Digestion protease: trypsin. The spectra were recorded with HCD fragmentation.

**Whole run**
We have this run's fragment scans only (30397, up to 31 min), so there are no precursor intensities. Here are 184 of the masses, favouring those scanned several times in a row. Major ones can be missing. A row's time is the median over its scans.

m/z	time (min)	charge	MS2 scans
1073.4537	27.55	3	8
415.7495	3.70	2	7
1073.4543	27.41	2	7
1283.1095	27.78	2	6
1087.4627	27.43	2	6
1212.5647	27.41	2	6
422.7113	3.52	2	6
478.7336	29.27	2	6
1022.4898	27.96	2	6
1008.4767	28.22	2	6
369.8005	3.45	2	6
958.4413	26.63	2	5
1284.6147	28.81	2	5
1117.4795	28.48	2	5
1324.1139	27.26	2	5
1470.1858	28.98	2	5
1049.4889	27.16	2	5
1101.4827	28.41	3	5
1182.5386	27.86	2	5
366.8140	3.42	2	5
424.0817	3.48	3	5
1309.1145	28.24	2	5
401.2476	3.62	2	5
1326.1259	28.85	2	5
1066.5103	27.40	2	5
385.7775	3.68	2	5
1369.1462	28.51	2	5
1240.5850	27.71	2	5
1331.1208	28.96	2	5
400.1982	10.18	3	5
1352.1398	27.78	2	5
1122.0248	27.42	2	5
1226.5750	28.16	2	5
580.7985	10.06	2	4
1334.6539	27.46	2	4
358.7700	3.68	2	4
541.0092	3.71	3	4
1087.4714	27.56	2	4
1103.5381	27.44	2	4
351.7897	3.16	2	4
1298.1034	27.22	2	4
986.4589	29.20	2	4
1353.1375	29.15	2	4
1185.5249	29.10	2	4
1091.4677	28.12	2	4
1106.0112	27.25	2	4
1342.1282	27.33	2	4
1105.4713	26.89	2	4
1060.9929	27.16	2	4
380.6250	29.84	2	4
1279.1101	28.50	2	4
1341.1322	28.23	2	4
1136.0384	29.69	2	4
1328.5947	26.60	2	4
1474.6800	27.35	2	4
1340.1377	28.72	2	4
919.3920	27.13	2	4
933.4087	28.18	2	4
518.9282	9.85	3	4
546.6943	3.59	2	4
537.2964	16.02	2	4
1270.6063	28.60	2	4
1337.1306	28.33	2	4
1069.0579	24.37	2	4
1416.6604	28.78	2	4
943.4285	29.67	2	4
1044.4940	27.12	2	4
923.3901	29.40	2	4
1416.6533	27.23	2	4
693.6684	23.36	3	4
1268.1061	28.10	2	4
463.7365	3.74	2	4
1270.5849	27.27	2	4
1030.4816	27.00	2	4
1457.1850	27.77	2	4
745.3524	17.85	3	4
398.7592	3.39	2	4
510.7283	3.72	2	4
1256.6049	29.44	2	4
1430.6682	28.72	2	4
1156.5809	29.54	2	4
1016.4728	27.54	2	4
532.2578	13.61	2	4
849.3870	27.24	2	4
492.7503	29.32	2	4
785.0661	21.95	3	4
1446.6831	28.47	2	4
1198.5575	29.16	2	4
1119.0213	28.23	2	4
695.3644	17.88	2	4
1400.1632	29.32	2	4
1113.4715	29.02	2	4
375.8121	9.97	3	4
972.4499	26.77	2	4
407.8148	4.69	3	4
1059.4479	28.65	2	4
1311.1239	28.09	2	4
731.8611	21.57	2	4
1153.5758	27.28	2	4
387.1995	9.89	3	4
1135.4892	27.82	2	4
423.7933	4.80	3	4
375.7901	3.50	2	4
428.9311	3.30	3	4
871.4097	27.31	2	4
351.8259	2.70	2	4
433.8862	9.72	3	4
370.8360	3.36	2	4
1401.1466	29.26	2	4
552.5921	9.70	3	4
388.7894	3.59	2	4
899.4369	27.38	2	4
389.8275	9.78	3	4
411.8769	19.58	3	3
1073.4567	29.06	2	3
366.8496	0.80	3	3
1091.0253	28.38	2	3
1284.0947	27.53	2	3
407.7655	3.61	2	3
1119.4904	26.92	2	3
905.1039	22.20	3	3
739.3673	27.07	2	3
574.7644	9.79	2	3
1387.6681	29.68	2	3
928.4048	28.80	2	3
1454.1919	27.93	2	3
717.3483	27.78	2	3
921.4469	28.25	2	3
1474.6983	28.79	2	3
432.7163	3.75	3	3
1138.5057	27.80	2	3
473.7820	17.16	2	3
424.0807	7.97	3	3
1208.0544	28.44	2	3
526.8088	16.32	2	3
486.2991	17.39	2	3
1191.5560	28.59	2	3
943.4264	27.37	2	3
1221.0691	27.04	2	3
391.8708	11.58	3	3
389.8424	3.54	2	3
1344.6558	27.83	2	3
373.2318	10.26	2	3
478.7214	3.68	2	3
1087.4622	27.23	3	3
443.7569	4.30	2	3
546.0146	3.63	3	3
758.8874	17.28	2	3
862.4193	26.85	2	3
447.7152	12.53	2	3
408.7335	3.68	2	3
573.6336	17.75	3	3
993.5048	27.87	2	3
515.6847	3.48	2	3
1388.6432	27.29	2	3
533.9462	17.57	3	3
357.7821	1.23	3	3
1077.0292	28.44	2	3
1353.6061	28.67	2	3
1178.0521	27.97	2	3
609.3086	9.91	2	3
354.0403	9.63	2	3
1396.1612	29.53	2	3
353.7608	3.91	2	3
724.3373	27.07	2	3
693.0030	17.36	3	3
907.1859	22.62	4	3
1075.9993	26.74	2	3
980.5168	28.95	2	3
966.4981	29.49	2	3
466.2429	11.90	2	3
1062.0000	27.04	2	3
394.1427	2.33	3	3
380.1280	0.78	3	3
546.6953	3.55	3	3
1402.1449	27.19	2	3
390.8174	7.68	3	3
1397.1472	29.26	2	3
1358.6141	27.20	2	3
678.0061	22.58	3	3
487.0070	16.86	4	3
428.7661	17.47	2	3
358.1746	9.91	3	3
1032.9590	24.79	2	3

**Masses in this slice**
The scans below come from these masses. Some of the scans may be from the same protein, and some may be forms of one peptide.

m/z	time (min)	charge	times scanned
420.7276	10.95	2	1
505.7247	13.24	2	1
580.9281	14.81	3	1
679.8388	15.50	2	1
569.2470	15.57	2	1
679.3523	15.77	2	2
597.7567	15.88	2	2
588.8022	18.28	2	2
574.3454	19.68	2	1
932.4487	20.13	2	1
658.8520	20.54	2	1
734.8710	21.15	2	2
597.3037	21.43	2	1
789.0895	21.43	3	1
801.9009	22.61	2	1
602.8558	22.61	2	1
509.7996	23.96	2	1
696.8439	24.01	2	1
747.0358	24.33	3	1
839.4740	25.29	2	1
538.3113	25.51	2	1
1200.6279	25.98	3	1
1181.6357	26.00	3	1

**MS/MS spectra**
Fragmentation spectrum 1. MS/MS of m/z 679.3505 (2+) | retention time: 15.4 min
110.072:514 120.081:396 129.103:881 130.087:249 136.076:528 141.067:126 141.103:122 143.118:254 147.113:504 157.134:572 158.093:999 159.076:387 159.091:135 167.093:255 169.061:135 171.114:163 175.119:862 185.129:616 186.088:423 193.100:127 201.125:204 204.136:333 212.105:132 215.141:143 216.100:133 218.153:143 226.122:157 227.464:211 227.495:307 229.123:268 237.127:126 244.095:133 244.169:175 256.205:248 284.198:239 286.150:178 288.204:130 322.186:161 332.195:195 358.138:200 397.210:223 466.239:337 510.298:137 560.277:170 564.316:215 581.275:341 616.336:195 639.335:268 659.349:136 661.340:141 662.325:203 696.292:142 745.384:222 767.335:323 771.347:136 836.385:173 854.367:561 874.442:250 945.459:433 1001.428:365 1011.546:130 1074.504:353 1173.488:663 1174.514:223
Sequence: ALVEAEENGIQGK 99%
What each peak is:
129.103: y1-H2O
130.087: y1-NH3
147.113: y1
157.134: a2
185.129: b2
204.136: y2
256.205: a3
284.198: b3
332.195: y3
616.336: y6
745.384: y7
874.442: y8
945.459: y9
1074.504: y10

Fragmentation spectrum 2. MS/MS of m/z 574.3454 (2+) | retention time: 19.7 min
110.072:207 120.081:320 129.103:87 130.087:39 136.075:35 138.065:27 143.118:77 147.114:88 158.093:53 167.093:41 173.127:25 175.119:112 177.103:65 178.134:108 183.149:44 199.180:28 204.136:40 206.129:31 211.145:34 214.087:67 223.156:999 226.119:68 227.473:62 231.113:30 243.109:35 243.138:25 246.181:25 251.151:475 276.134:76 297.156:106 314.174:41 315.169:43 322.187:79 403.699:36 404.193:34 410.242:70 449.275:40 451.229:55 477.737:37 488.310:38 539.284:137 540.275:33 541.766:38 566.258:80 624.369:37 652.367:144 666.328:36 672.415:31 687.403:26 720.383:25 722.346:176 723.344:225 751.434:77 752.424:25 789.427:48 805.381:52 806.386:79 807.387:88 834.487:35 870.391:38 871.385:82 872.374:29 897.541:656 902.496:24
Sequence: HIPQALELVK 98%
What each peak is:
110.072: imm. H
129.103: y1-H2O
130.087: y1-NH3
147.114: y1
183.149: IP-CO internal
211.145: IP internal
223.156: a2
226.119: PQ internal
246.181: y2
251.151: b2
297.156: PQA internal
314.174: ALE internal
322.187: b6-NH3++
410.242: IPQA internal
449.275: y8++
488.310: y4
539.284: PQALE internal
652.367: PQALEL internal
789.427: b7
897.541: y8

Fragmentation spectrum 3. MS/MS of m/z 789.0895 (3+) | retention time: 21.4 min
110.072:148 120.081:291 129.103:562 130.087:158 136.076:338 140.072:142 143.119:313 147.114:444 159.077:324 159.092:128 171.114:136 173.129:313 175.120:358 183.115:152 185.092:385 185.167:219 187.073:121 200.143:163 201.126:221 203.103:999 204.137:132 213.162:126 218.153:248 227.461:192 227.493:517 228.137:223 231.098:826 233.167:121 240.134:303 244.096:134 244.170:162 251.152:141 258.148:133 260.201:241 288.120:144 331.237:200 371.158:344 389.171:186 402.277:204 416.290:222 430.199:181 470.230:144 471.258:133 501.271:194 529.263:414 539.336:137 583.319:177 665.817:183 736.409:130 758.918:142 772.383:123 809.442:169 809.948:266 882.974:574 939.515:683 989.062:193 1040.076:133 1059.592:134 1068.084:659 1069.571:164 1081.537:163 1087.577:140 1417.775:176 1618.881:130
Sequence: TEGTVLFTVSDKDKEEAIALAK 99%
What each peak is:
120.081: imm. F
129.103: y1-H2O
130.087: y1-NH3
147.114: y1
159.077: GT internal
185.167: VL-CO internal
187.073: EG internal
201.126: y2-NH3
203.103: a2
213.162: VL internal
218.153: y2
231.098: b2
240.134: KE-H2O internal
258.148: KE internal
288.120: b3
331.237: y3
371.158: b4-H2O
389.171: b4
402.277: y4
470.230: b5-H2O
501.271: KDKE internal
583.319: b6-H2O
758.918: y14++
809.442: y15++
809.948: y15++ M+1
882.974: y16++
939.515: y17++
989.062: y18++
1068.084: y20++
1069.571: y10-H2O
1417.775: y13

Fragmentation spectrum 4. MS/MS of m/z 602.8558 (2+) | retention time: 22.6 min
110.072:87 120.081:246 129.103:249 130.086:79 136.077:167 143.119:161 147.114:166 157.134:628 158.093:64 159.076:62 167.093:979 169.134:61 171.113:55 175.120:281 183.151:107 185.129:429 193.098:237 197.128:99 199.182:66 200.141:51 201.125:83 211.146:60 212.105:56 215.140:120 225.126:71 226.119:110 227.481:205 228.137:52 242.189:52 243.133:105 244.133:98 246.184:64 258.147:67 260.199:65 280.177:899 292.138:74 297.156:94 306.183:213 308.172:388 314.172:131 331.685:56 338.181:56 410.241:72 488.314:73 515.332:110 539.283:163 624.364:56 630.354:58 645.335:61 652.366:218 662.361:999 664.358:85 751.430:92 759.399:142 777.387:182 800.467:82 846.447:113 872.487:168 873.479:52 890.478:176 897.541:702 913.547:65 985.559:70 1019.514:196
Sequence: H(cam)IPQALELVK 45% or (cam)-HIPQALELVK 15% or something unlisted 40%
The doubt is over which residue is modified.
What each peak is (first sequence):
110.072: imm. H
129.103: y1-H2O
130.086: y1-NH3
147.114: y1
167.093: a1
246.184: y2
280.177: a2
297.156: PQA internal
308.172: b2
314.172: ALE internal
410.241: IPQA internal
488.314: y4
539.283: PQALE internal
652.366: PQALEL internal
846.447: b7
897.541: y8

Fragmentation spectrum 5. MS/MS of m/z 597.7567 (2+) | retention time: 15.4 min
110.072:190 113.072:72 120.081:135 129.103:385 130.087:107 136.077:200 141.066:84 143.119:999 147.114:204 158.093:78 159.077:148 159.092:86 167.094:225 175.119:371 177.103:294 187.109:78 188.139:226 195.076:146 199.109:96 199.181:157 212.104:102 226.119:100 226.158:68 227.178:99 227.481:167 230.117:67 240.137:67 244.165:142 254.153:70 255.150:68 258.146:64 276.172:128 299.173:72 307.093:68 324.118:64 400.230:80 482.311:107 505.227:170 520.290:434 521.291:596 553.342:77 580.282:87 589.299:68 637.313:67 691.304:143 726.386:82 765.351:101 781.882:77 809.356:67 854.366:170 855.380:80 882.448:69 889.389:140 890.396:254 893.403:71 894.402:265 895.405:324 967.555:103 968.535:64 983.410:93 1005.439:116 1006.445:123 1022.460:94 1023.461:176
Sequence: NPEYWDAD(cam)K 20% or NPEYWD(cam)ADK 20% or something unlisted 60%
The doubt is over which residue is modified.
What each peak is (first sequence):
129.103: y1-H2O
130.087: y1-NH3
136.077: imm. Y
147.114: y1
159.092: imm. W
195.076: b2-NH3
212.104: b2
324.118: b3-NH3
505.227: y4
691.304: y5
854.366: y6
983.410: y7

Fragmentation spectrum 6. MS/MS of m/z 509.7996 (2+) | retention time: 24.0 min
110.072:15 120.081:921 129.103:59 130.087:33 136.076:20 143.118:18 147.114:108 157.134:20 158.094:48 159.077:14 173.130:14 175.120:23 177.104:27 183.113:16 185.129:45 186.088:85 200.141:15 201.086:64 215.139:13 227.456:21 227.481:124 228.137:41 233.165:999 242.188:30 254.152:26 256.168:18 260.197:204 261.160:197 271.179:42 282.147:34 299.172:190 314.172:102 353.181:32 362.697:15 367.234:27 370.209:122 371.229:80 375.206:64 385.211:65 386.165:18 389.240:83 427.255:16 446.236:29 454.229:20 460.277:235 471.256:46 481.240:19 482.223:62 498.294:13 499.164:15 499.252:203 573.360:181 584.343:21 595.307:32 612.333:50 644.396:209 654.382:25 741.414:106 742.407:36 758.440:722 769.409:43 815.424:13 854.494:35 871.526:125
Sequence: FLNALAEIK 99%
What each peak is:
120.081: imm. F
129.103: y1-H2O
130.087: y1-NH3
147.114: y1
157.134: AL-CO internal
158.094: NA-CO internal
185.129: AL internal
186.088: NA internal
200.141: LN-CO internal
201.086: AE internal
228.137: LN internal
233.165: a2
242.188: y2-H2O
256.168: ALA internal
260.197: y2
261.160: b2
299.172: LNA internal
314.172: LAE internal
370.209: NALA internal
371.229: y3-H2O
375.206: b3
385.211: ALAE internal
389.240: y3
427.255: LAEI internal
446.236: b4
460.277: y4
573.360: y5
644.396: y6
741.414: y7-NH3
758.440: y7
871.526: y8

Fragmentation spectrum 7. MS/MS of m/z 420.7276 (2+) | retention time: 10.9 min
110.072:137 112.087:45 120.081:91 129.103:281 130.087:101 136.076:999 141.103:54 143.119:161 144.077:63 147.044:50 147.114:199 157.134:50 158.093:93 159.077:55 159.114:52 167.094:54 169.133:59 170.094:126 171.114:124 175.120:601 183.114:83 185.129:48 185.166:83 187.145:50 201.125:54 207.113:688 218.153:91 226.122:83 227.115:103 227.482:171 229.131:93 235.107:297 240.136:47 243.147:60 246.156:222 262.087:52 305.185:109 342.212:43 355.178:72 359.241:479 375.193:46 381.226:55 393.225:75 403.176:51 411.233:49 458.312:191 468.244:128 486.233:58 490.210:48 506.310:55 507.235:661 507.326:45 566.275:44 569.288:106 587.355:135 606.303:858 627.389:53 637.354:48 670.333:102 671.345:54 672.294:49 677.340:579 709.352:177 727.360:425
Sequence: LGTTYSAK 99%
What each peak is:
129.103: y1-H2O
130.087: y1-NH3
136.076: imm. Y
143.119: a2
147.114: y1
171.114: b2
201.125: y2-NH3
218.153: y2
305.185: y3
355.178: y7-H2O++
468.244: y4
569.288: y5
670.333: y6
709.352: y7-H2O
727.360: y7

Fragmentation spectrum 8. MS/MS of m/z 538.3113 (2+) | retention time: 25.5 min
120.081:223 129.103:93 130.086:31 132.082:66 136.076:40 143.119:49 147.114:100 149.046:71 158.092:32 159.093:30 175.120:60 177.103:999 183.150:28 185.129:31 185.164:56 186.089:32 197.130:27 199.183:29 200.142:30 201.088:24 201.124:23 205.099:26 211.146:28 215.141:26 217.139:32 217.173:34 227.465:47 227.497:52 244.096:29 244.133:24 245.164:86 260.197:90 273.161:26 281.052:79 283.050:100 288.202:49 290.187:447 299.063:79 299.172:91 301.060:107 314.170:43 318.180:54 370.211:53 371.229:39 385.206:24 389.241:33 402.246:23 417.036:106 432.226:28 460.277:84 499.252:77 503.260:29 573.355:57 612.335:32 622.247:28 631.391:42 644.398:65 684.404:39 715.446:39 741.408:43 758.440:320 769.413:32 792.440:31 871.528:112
Relative to scan 6, this peptide measures about 57.02 Da heavier. Recurring here: that scan's y1, y2, y3, y4, y5, y6, y7 and y8. Moved by the same mass: that scan's b2 to 318.180, b3 to 432.226, b4 to 503.260.
Sequence: (cam)-FLNALAEIK 85% or something unlisted 15%
What each peak is:
120.081: imm. F
129.103: y1-H2O
130.086: y1-NH3
147.114: y1
158.092: NA-CO internal
177.103: a1
185.129: AL internal
186.089: NA internal
201.088: AE internal
205.099: b1
260.197: y2
290.187: a2
299.172: LNA internal
314.170: LAE internal
318.180: b2
370.211: NALA internal
371.229: y3-H2O
385.206: ALAE internal
389.241: y3
432.226: b3
460.277: y4
503.260: b4
573.355: y5
644.398: y6
741.408: y7-NH3
758.440: y7
871.528: y8

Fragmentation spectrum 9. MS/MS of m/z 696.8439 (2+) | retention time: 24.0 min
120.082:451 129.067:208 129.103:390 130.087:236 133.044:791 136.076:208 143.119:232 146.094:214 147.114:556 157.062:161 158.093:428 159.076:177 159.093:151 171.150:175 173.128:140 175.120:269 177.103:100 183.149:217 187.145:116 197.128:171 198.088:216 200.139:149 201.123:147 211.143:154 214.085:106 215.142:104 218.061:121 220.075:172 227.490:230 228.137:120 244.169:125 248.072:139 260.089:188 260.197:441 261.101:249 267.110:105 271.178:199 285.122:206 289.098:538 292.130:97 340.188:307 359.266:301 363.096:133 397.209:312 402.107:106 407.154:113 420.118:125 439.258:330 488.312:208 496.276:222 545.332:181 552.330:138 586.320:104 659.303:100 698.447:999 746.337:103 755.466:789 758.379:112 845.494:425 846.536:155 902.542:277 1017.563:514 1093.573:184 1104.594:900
Sequence: AGC(cam)SDFPIE(cam)VLK 70% or something unlisted 30%
What each peak is:
120.082: imm. F
129.067: b2
129.103: y1-H2O
130.087: y1-NH3
133.044: imm. C(cam)
147.114: y1
260.197: y2
261.101: a3
289.098: b3
359.266: y3
363.096: C(cam)SD internal
397.209: PIE(cam) internal
420.118: GC(cam)SD internal
496.276: PIE(cam)V internal
545.332: y4
755.466: y6
902.542: y7
1017.563: y8
1104.594: y9

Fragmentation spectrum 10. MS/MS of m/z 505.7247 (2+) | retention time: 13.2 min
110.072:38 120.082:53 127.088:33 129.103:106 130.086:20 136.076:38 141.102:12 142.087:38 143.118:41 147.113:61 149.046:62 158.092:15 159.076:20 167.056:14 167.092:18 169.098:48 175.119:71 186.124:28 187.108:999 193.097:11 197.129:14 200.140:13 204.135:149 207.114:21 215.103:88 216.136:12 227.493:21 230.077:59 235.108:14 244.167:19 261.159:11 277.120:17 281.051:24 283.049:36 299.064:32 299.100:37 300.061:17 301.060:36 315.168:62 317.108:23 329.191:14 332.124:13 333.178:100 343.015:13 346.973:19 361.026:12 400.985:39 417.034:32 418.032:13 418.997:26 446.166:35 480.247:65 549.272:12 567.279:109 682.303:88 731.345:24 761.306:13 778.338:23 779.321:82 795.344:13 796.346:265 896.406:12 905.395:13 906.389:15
Sequence: DVNDSFEGK 99%
What each peak is:
120.082: imm. F
129.103: y1-H2O
130.086: y1-NH3
147.113: y1
186.124: y2-H2O
187.108: a2
204.135: y2
207.114: SF-CO internal
215.103: b2
230.077: ND internal
235.108: SF internal
277.120: FE internal
299.100: NDS-H2O internal
315.168: y3-H2O
317.108: NDS internal
333.178: y3
480.247: y4
549.272: y5-H2O
567.279: y5
682.303: y6
778.338: y7-H2O
779.321: y7-NH3
796.346: y7

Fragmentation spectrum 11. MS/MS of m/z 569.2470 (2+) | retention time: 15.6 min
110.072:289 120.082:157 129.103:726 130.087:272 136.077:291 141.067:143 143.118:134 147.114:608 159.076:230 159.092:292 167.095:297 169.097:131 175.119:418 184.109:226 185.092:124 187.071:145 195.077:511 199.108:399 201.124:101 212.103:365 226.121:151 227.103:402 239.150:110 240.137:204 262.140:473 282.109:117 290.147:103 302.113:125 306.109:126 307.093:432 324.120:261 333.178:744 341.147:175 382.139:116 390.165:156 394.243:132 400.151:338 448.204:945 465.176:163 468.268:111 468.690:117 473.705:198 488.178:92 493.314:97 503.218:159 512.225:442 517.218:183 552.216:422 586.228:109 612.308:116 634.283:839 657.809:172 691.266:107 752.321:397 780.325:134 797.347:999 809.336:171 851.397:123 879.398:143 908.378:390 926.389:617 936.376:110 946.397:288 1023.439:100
Sequence: NPEYWDADK 99%
What each peak is:
129.103: y1-H2O
130.087: y1-NH3
136.077: imm. Y
147.114: y1
159.076: DA-CO internal
159.092: imm. W
184.109: a2
187.071: DA internal
195.077: b2-NH3
199.108: PE-CO internal
212.103: b2
227.103: PE internal
262.140: y2
302.113: WD internal
324.120: b3-NH3
333.178: y3
341.147: b3
390.165: PEY internal
448.204: y4
465.176: YWD internal
488.178: WDAD internal
503.218: y8-H2O++
512.225: y8++
634.283: y5
780.325: y6-NH3
797.347: y6
908.378: y7-H2O
926.389: y7
1023.439: y8

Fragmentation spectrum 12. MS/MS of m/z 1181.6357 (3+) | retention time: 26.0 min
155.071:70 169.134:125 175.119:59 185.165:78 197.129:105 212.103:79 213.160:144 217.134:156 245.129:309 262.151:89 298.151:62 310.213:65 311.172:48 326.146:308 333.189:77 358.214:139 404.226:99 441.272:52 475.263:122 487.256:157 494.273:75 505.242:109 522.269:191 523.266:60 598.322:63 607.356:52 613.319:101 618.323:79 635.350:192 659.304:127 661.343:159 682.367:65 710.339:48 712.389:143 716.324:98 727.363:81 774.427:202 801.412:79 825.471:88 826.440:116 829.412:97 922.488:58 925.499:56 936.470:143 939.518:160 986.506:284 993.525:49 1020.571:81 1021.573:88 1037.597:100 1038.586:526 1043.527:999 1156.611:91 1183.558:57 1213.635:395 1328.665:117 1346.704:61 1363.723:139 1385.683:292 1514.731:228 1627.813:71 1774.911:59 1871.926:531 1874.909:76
Sequence: IVVENGVLNVPNNPVIPFIEGDGIGPDIWAAASR 90%
What each peak is:
169.134: VP-CO internal
175.119: y1
185.165: a2
197.129: VP internal
212.103: PN internal
213.160: b2
217.134: PF-CO internal
245.129: PF internal
262.151: y2
310.213: PVI internal
311.172: NVP internal
326.146: PNN internal
333.189: y3
358.214: IPF internal
404.226: y4
441.272: b4
475.263: y5
487.256: PFIE internal
522.269: y10++
635.350: PNNPVI internal
659.304: PFIEGD internal
661.343: y6
774.427: y7
936.470: y18++
986.506: y9
1020.571: b10-NH3
1021.573: b10-NH3 M+1
1037.597: b10
1043.527: y10
1156.611: y11
1213.635: y12
1328.665: y13
1385.683: y14
1514.731: y15
1627.813: y16
1871.926: y18

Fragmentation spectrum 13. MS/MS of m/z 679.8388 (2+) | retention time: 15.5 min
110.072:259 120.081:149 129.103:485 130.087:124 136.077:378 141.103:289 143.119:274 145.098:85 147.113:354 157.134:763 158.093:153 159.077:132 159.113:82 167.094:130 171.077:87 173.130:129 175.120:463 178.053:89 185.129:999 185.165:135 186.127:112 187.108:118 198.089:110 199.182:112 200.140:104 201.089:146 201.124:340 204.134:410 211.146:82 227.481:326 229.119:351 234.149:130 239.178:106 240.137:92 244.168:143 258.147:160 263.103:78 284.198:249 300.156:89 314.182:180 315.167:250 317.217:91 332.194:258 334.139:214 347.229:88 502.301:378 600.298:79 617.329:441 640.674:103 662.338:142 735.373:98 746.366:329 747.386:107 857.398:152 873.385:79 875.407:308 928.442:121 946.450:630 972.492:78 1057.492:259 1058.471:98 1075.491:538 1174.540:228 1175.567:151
Against scan 1, the neutral mass is about 0.98 Da heavier. The peaks in common include scan 1's b2, b3, y1, y2 and y3. Shifted by that mass: that scan's y7 to 746.366, y8 to 875.407, y9 to 946.450, y10 to 1075.491.
Sequence: ALVEAEEN(deam)GIQGK 95%
What each peak is:
129.103: y1-H2O
130.087: y1-NH3
147.113: y1
157.134: a2
185.129: b2
187.108: y2-NH3
201.089: EA internal
201.124: VE-CO internal
204.134: y2
229.119: VE internal
284.198: b3
300.156: VEA internal
314.182: y3-H2O
315.167: y3-NH3
332.194: y3
502.301: y5
600.298: y6-NH3
617.329: y6
746.366: y7
857.398: b8
875.407: y8
928.442: y9-H2O
946.450: y9
1057.492: y10-H2O
1058.471: y10-NH3
1075.491: y10

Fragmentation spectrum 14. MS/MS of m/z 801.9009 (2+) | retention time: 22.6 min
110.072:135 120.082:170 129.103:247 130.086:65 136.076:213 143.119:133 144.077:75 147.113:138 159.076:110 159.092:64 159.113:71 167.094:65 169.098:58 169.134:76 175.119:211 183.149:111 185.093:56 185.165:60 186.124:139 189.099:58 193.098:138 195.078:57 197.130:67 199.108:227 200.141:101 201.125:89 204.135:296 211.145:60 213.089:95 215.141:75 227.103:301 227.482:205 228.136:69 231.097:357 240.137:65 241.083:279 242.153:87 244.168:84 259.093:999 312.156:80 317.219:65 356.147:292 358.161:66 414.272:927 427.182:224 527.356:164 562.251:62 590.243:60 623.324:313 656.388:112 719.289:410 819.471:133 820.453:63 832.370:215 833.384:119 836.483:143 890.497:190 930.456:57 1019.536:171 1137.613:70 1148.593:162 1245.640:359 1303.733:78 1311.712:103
Sequence: EEVPEEAYEIPLGK 99%
What each peak is:
129.103: y1-H2O
130.086: y1-NH3
136.076: imm. Y
147.113: y1
169.134: VP-CO internal
183.149: IP-CO internal
186.124: y2-H2O
197.130: VP internal
199.108: PE-CO internal
204.135: y2
211.145: IP internal
227.103: PE internal
231.097: a2
241.083: b2-H2O
259.093: b2
317.219: y3
356.147: PEE internal
358.161: b3
414.272: y4
427.182: PEEA internal
527.356: y5
590.243: PEEAY internal
623.324: y11++
719.289: PEEAYE internal
819.471: y7
890.497: y8
1019.536: y9
1148.593: y10
1245.640: y11

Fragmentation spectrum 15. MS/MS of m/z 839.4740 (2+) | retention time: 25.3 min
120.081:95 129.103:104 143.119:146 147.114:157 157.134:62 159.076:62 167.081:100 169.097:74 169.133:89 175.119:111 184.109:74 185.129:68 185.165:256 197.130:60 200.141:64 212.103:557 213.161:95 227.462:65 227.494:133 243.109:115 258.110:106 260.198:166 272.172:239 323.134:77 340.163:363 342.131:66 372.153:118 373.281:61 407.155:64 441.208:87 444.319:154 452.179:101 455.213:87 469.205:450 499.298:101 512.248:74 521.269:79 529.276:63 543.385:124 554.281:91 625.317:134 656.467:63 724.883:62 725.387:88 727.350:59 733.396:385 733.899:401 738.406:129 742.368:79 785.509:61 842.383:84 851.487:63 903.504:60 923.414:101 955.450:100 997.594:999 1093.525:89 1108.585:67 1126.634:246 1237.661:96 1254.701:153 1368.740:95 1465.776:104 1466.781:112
Sequence: LVPNQEPDEIVALLK 99%
What each peak is:
129.103: y1-H2O
147.114: y1
185.165: a2
213.161: b2
260.198: y2
340.163: PNQ internal
342.131: EPD internal
372.153: NQE internal
373.281: y3
444.319: y4
455.213: PDEI internal
469.205: PNQE internal
499.298: y9++
543.385: y5
554.281: PDEIV internal
625.317: PDEIVA internal
656.467: y6
724.883: y13-NH3++
725.387: y13-NH3++ M+1
733.396: y13++
733.899: y13++ M+1
785.509: y7
997.594: y9
1126.634: y10
1237.661: y11-NH3
1254.701: y11
1368.740: y12
1465.776: y13
1466.781: y13 M+1

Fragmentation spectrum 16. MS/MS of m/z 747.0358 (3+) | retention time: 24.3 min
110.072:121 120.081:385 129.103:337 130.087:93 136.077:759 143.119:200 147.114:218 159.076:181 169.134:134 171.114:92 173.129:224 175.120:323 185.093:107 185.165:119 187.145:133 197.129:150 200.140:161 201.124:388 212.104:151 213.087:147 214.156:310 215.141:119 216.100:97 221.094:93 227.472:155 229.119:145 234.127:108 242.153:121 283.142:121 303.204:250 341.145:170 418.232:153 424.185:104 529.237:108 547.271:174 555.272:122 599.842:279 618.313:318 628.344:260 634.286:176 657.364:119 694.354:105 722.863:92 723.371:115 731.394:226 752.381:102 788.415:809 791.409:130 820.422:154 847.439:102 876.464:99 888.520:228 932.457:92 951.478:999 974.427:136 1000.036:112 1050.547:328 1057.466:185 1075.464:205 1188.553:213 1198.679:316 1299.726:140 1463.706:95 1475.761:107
Sequence: AKN(deam)GDFPGGETLVYGLAEDGVK picked at isotope +1 90%
What each peak is:
120.081: imm. F
129.103: y1-H2O
130.087: y1-NH3
136.077: imm. Y
143.119: GL-CO internal
147.114: y1
171.114: GL internal
187.145: TL-CO internal
197.129: TL-H2O internal
200.140: b2
212.104: PGG internal
215.141: TL internal
221.094: YG internal
303.204: y3
341.145: PGGE internal
418.232: y4
529.237: b11-H2O++
547.271: y5
618.313: y6
634.286: b6
731.394: y7
788.415: y8
951.478: y9
974.427: b10
1050.547: y10
1057.466: b11-H2O
1075.464: b11
1188.553: b12

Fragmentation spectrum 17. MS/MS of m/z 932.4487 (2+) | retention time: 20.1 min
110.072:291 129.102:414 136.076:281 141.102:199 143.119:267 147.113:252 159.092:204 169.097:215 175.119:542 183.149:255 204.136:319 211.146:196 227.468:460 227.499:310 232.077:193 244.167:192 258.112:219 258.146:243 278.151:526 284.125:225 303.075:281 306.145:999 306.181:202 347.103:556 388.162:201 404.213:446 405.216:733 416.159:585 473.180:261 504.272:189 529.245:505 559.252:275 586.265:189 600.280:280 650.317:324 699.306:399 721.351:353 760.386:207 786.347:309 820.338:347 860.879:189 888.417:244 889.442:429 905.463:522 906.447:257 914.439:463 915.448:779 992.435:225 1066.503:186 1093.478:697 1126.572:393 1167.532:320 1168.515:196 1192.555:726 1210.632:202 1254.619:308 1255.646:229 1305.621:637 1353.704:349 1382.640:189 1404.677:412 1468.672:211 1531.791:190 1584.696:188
Sequence: (carb)-GMDIVIVTTANSDEEAR 80% or something unlisted 20%
What each peak is:
175.119: y1
232.077: b2
347.103: b3
559.252: b5
820.338: y7
992.435: y9
1093.478: y10
1192.555: y11
1305.621: y12
1404.677: y13

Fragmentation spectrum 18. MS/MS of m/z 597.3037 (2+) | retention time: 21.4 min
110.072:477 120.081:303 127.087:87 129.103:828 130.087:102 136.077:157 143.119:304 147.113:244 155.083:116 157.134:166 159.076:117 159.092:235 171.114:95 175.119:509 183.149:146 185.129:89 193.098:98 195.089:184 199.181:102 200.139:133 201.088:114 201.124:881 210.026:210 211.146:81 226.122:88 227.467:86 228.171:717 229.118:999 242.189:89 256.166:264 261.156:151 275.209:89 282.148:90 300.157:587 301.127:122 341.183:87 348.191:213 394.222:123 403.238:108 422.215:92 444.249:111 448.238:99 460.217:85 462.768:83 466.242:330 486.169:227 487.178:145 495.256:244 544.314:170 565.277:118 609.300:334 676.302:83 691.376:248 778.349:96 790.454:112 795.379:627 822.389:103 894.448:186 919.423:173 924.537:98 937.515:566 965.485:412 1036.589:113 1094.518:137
Sequence: VEAVWNFSNK 99%
What each peak is:
120.081: imm. F
129.103: y1-H2O
130.087: y1-NH3
143.119: AV-CO internal
147.113: y1
159.092: imm. W
171.114: AV internal
201.088: EA internal
201.124: a2
229.118: b2
261.156: y2
282.148: b3-H2O
300.157: b3
348.191: y3
495.256: y4
609.300: y5
778.349: y6-NH3
795.379: y6
894.448: y7
965.485: y8
1094.518: y9

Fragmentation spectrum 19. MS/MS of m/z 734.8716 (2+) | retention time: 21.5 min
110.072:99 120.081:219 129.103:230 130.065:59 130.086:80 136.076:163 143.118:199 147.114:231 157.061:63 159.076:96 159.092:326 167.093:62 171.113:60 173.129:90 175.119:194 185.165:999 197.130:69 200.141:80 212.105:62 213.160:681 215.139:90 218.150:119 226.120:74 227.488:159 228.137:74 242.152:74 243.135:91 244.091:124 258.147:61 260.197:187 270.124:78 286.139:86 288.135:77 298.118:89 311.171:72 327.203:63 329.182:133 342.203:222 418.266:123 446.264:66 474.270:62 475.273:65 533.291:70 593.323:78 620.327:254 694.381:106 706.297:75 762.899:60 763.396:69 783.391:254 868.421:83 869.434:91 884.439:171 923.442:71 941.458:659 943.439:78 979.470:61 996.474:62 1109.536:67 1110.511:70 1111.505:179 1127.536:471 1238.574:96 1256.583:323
Sequence: VLEWGTYSDTVAK 99%
What each peak is:
129.103: y1-H2O
130.086: y1-NH3
136.076: imm. Y
143.118: VA-CO internal
147.114: y1
159.076: GT internal
159.092: imm. W
171.113: VA internal
185.165: a2
200.141: y2-H2O
213.160: b2
215.139: LE-CO internal
218.150: y2
243.135: LE internal
342.203: b3
418.266: y4
533.291: y5
620.327: y6
783.391: y7
884.439: y8
923.442: y9-H2O
941.458: y9
1109.536: y10-H2O
1110.511: y10-NH3
1127.536: y10
1238.574: y11-H2O
1256.583: y11

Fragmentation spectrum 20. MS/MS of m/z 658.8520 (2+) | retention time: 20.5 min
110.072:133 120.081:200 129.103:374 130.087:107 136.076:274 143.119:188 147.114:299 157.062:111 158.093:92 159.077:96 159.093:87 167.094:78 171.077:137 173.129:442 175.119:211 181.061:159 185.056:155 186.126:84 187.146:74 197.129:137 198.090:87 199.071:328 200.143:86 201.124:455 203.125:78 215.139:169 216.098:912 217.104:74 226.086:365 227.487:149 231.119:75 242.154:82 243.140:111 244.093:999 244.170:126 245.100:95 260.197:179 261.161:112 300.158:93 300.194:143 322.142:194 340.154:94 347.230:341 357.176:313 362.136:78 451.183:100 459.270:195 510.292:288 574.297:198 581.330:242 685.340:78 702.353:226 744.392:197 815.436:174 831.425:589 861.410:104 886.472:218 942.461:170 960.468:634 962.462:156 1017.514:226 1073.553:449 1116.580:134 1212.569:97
Sequence: TVVMALQN(deam)GGGIR 99%
What each peak is:
158.093: y1-NH3
173.129: a2
175.119: y1
201.124: b2
300.194: b3
357.176: LQN(deam) internal
459.270: y5
574.297: y6
702.353: y7
815.436: y8
886.472: y9
1017.514: y10
1116.580: y11

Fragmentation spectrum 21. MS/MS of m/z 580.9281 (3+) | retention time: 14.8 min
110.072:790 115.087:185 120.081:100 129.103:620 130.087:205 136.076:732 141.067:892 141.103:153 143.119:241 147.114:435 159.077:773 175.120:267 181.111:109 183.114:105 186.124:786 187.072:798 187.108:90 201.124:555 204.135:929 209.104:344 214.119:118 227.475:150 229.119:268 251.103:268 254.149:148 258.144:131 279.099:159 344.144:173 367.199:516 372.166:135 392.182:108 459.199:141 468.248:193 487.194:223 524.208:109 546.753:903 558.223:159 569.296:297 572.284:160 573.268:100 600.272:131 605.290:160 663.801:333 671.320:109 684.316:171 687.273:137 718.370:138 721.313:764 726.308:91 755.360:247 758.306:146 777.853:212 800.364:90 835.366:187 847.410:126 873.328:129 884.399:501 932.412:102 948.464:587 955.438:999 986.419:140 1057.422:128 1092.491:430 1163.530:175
Sequence: ADIDYAHAEADTTYGK 99%
What each peak is:
110.072: imm. H
129.103: y1-H2O
130.087: y1-NH3
136.076: imm. Y
147.114: y1
159.077: a2
186.124: y2-H2O
187.072: b2
187.108: y2-NH3
201.124: DI-CO internal
204.135: y2
209.104: AH internal
229.119: DI internal
251.103: DY-CO internal
279.099: DY internal
344.144: DID internal
367.199: y3
372.166: YAH internal
392.182: IDY internal
468.248: y4
487.194: DYAH internal
546.753: y10++
569.296: y5
573.268: y11-H2O++
663.801: y12++
684.316: y6
721.313: y13++
755.360: y7
777.853: y14++
835.366: y15++
884.399: y8
955.438: y9
986.419: b9
1092.491: y10
1163.530: y11

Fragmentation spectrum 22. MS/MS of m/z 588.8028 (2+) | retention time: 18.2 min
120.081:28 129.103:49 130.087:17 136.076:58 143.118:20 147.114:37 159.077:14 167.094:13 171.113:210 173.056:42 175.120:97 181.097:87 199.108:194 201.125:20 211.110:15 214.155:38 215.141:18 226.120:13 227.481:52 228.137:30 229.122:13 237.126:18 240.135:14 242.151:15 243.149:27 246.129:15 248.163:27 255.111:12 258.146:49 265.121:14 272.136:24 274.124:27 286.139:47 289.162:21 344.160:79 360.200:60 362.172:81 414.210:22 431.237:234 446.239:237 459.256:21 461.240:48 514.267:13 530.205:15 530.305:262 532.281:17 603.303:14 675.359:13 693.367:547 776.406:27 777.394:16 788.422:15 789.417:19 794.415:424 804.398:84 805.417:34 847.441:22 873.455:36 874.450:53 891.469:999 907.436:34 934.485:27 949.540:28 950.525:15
Sequence: DGIPTYVAANR 99%
What each peak is:
136.076: imm. Y
143.118: GI-CO internal
171.113: GI internal
173.056: b2
175.120: y1
181.097: PT-H2O internal
199.108: PT internal
237.126: TY-CO internal
242.151: VAA internal
258.146: a3
265.121: TY internal
272.136: y2-NH3
286.139: b3
289.162: y2
344.160: PTY-H2O internal
360.200: y3
362.172: PTY internal
414.210: y4-NH3
431.237: y4
446.239: y8++
461.240: PTYV internal
530.305: y5
532.281: PTYVA internal
693.367: y6
776.406: y7-H2O
777.394: y7-NH3
794.415: y7
873.455: y8-H2O
874.450: y8-NH3
891.469: y8

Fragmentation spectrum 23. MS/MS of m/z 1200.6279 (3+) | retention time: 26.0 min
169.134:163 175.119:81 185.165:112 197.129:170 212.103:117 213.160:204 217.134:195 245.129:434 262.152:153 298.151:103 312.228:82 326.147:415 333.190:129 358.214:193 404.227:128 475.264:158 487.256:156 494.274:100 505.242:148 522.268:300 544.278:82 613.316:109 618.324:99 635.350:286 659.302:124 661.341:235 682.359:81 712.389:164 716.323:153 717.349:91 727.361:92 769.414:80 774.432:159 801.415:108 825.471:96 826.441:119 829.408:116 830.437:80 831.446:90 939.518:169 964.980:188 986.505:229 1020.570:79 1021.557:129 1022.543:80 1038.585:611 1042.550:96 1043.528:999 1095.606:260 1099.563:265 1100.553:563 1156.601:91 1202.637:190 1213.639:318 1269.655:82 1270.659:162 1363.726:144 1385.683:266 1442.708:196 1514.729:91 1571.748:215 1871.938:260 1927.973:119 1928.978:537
Relative to scan 12, this peptide measures about 56.98 Da heavier. The peaks in common include scan 12's b2, y1, y2, y3, y4, y5, y6 and y7. Shifted by that mass, divided by the ion's charge: that scan's y18++ to 964.980.
Sequence: IVVENGVLNVPNNPVIPFIEGDGIGPD(cam)IWAAASR 70% or something unlisted 30%
What each peak is:
169.134: VP-CO internal
175.119: y1
185.165: a2
197.129: VP internal
212.103: PN internal
213.160: b2
245.129: y2-NH3
262.152: y2
312.228: b3
326.147: PNN internal
333.190: y3
358.214: IPF internal
404.227: y4
475.264: y5
487.256: PFIE internal
522.268: y9++
544.278: PFIEG internal
635.350: PNNPVI internal
659.302: PFIEGD internal
661.341: y6
774.432: y7
964.980: y18++
1020.570: b10-NH3
1043.528: y9
1100.553: y10
1213.639: y11
1270.659: y12
1385.683: y13
1442.708: y14
1571.748: y15

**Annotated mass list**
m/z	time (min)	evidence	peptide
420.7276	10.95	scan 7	LGTTYSAK
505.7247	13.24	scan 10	DVNDSFEGK
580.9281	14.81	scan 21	ADIDYAHAEADTTYGK
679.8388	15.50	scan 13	ALVEAEEN(deam)GIQGK
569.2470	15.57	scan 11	NPEYWDADK
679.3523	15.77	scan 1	ALVEAEENGIQGK
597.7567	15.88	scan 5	NPEYWDAD(cam)K (only a guess)
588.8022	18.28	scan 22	DGIPTYVAANR
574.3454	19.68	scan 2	HIPQALELVK
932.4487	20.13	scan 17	(carb)-GMDIVIVTTANSDEEAR (uncertain)
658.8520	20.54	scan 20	TVVMALQN(deam)GGGIR
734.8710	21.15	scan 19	VLEWGTYSDTVAK
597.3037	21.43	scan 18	VEAVWNFSNK
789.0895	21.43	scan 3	TEGTVLFTVSDKDKEEAIALAK
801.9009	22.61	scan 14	EEVPEEAYEIPLGK
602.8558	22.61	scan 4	H(cam)IPQALELVK (only a guess)
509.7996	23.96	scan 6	FLNALAEIK
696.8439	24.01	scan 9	AGC(cam)SDFPIE(cam)VLK (uncertain)
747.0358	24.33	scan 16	AKN(deam)GDFPGGETLVYGLAEDGVK picked at isotope +1
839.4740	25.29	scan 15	LVPNQEPDEIVALLK
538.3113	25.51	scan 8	(cam)-FLNALAEIK
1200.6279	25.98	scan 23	IVVENGVLNVPNNPVIPFIEGDGIGPD(cam)IWAAASR (uncertain)
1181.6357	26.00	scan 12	IVVENGVLNVPNNPVIPFIEGDGIGPDIWAAASR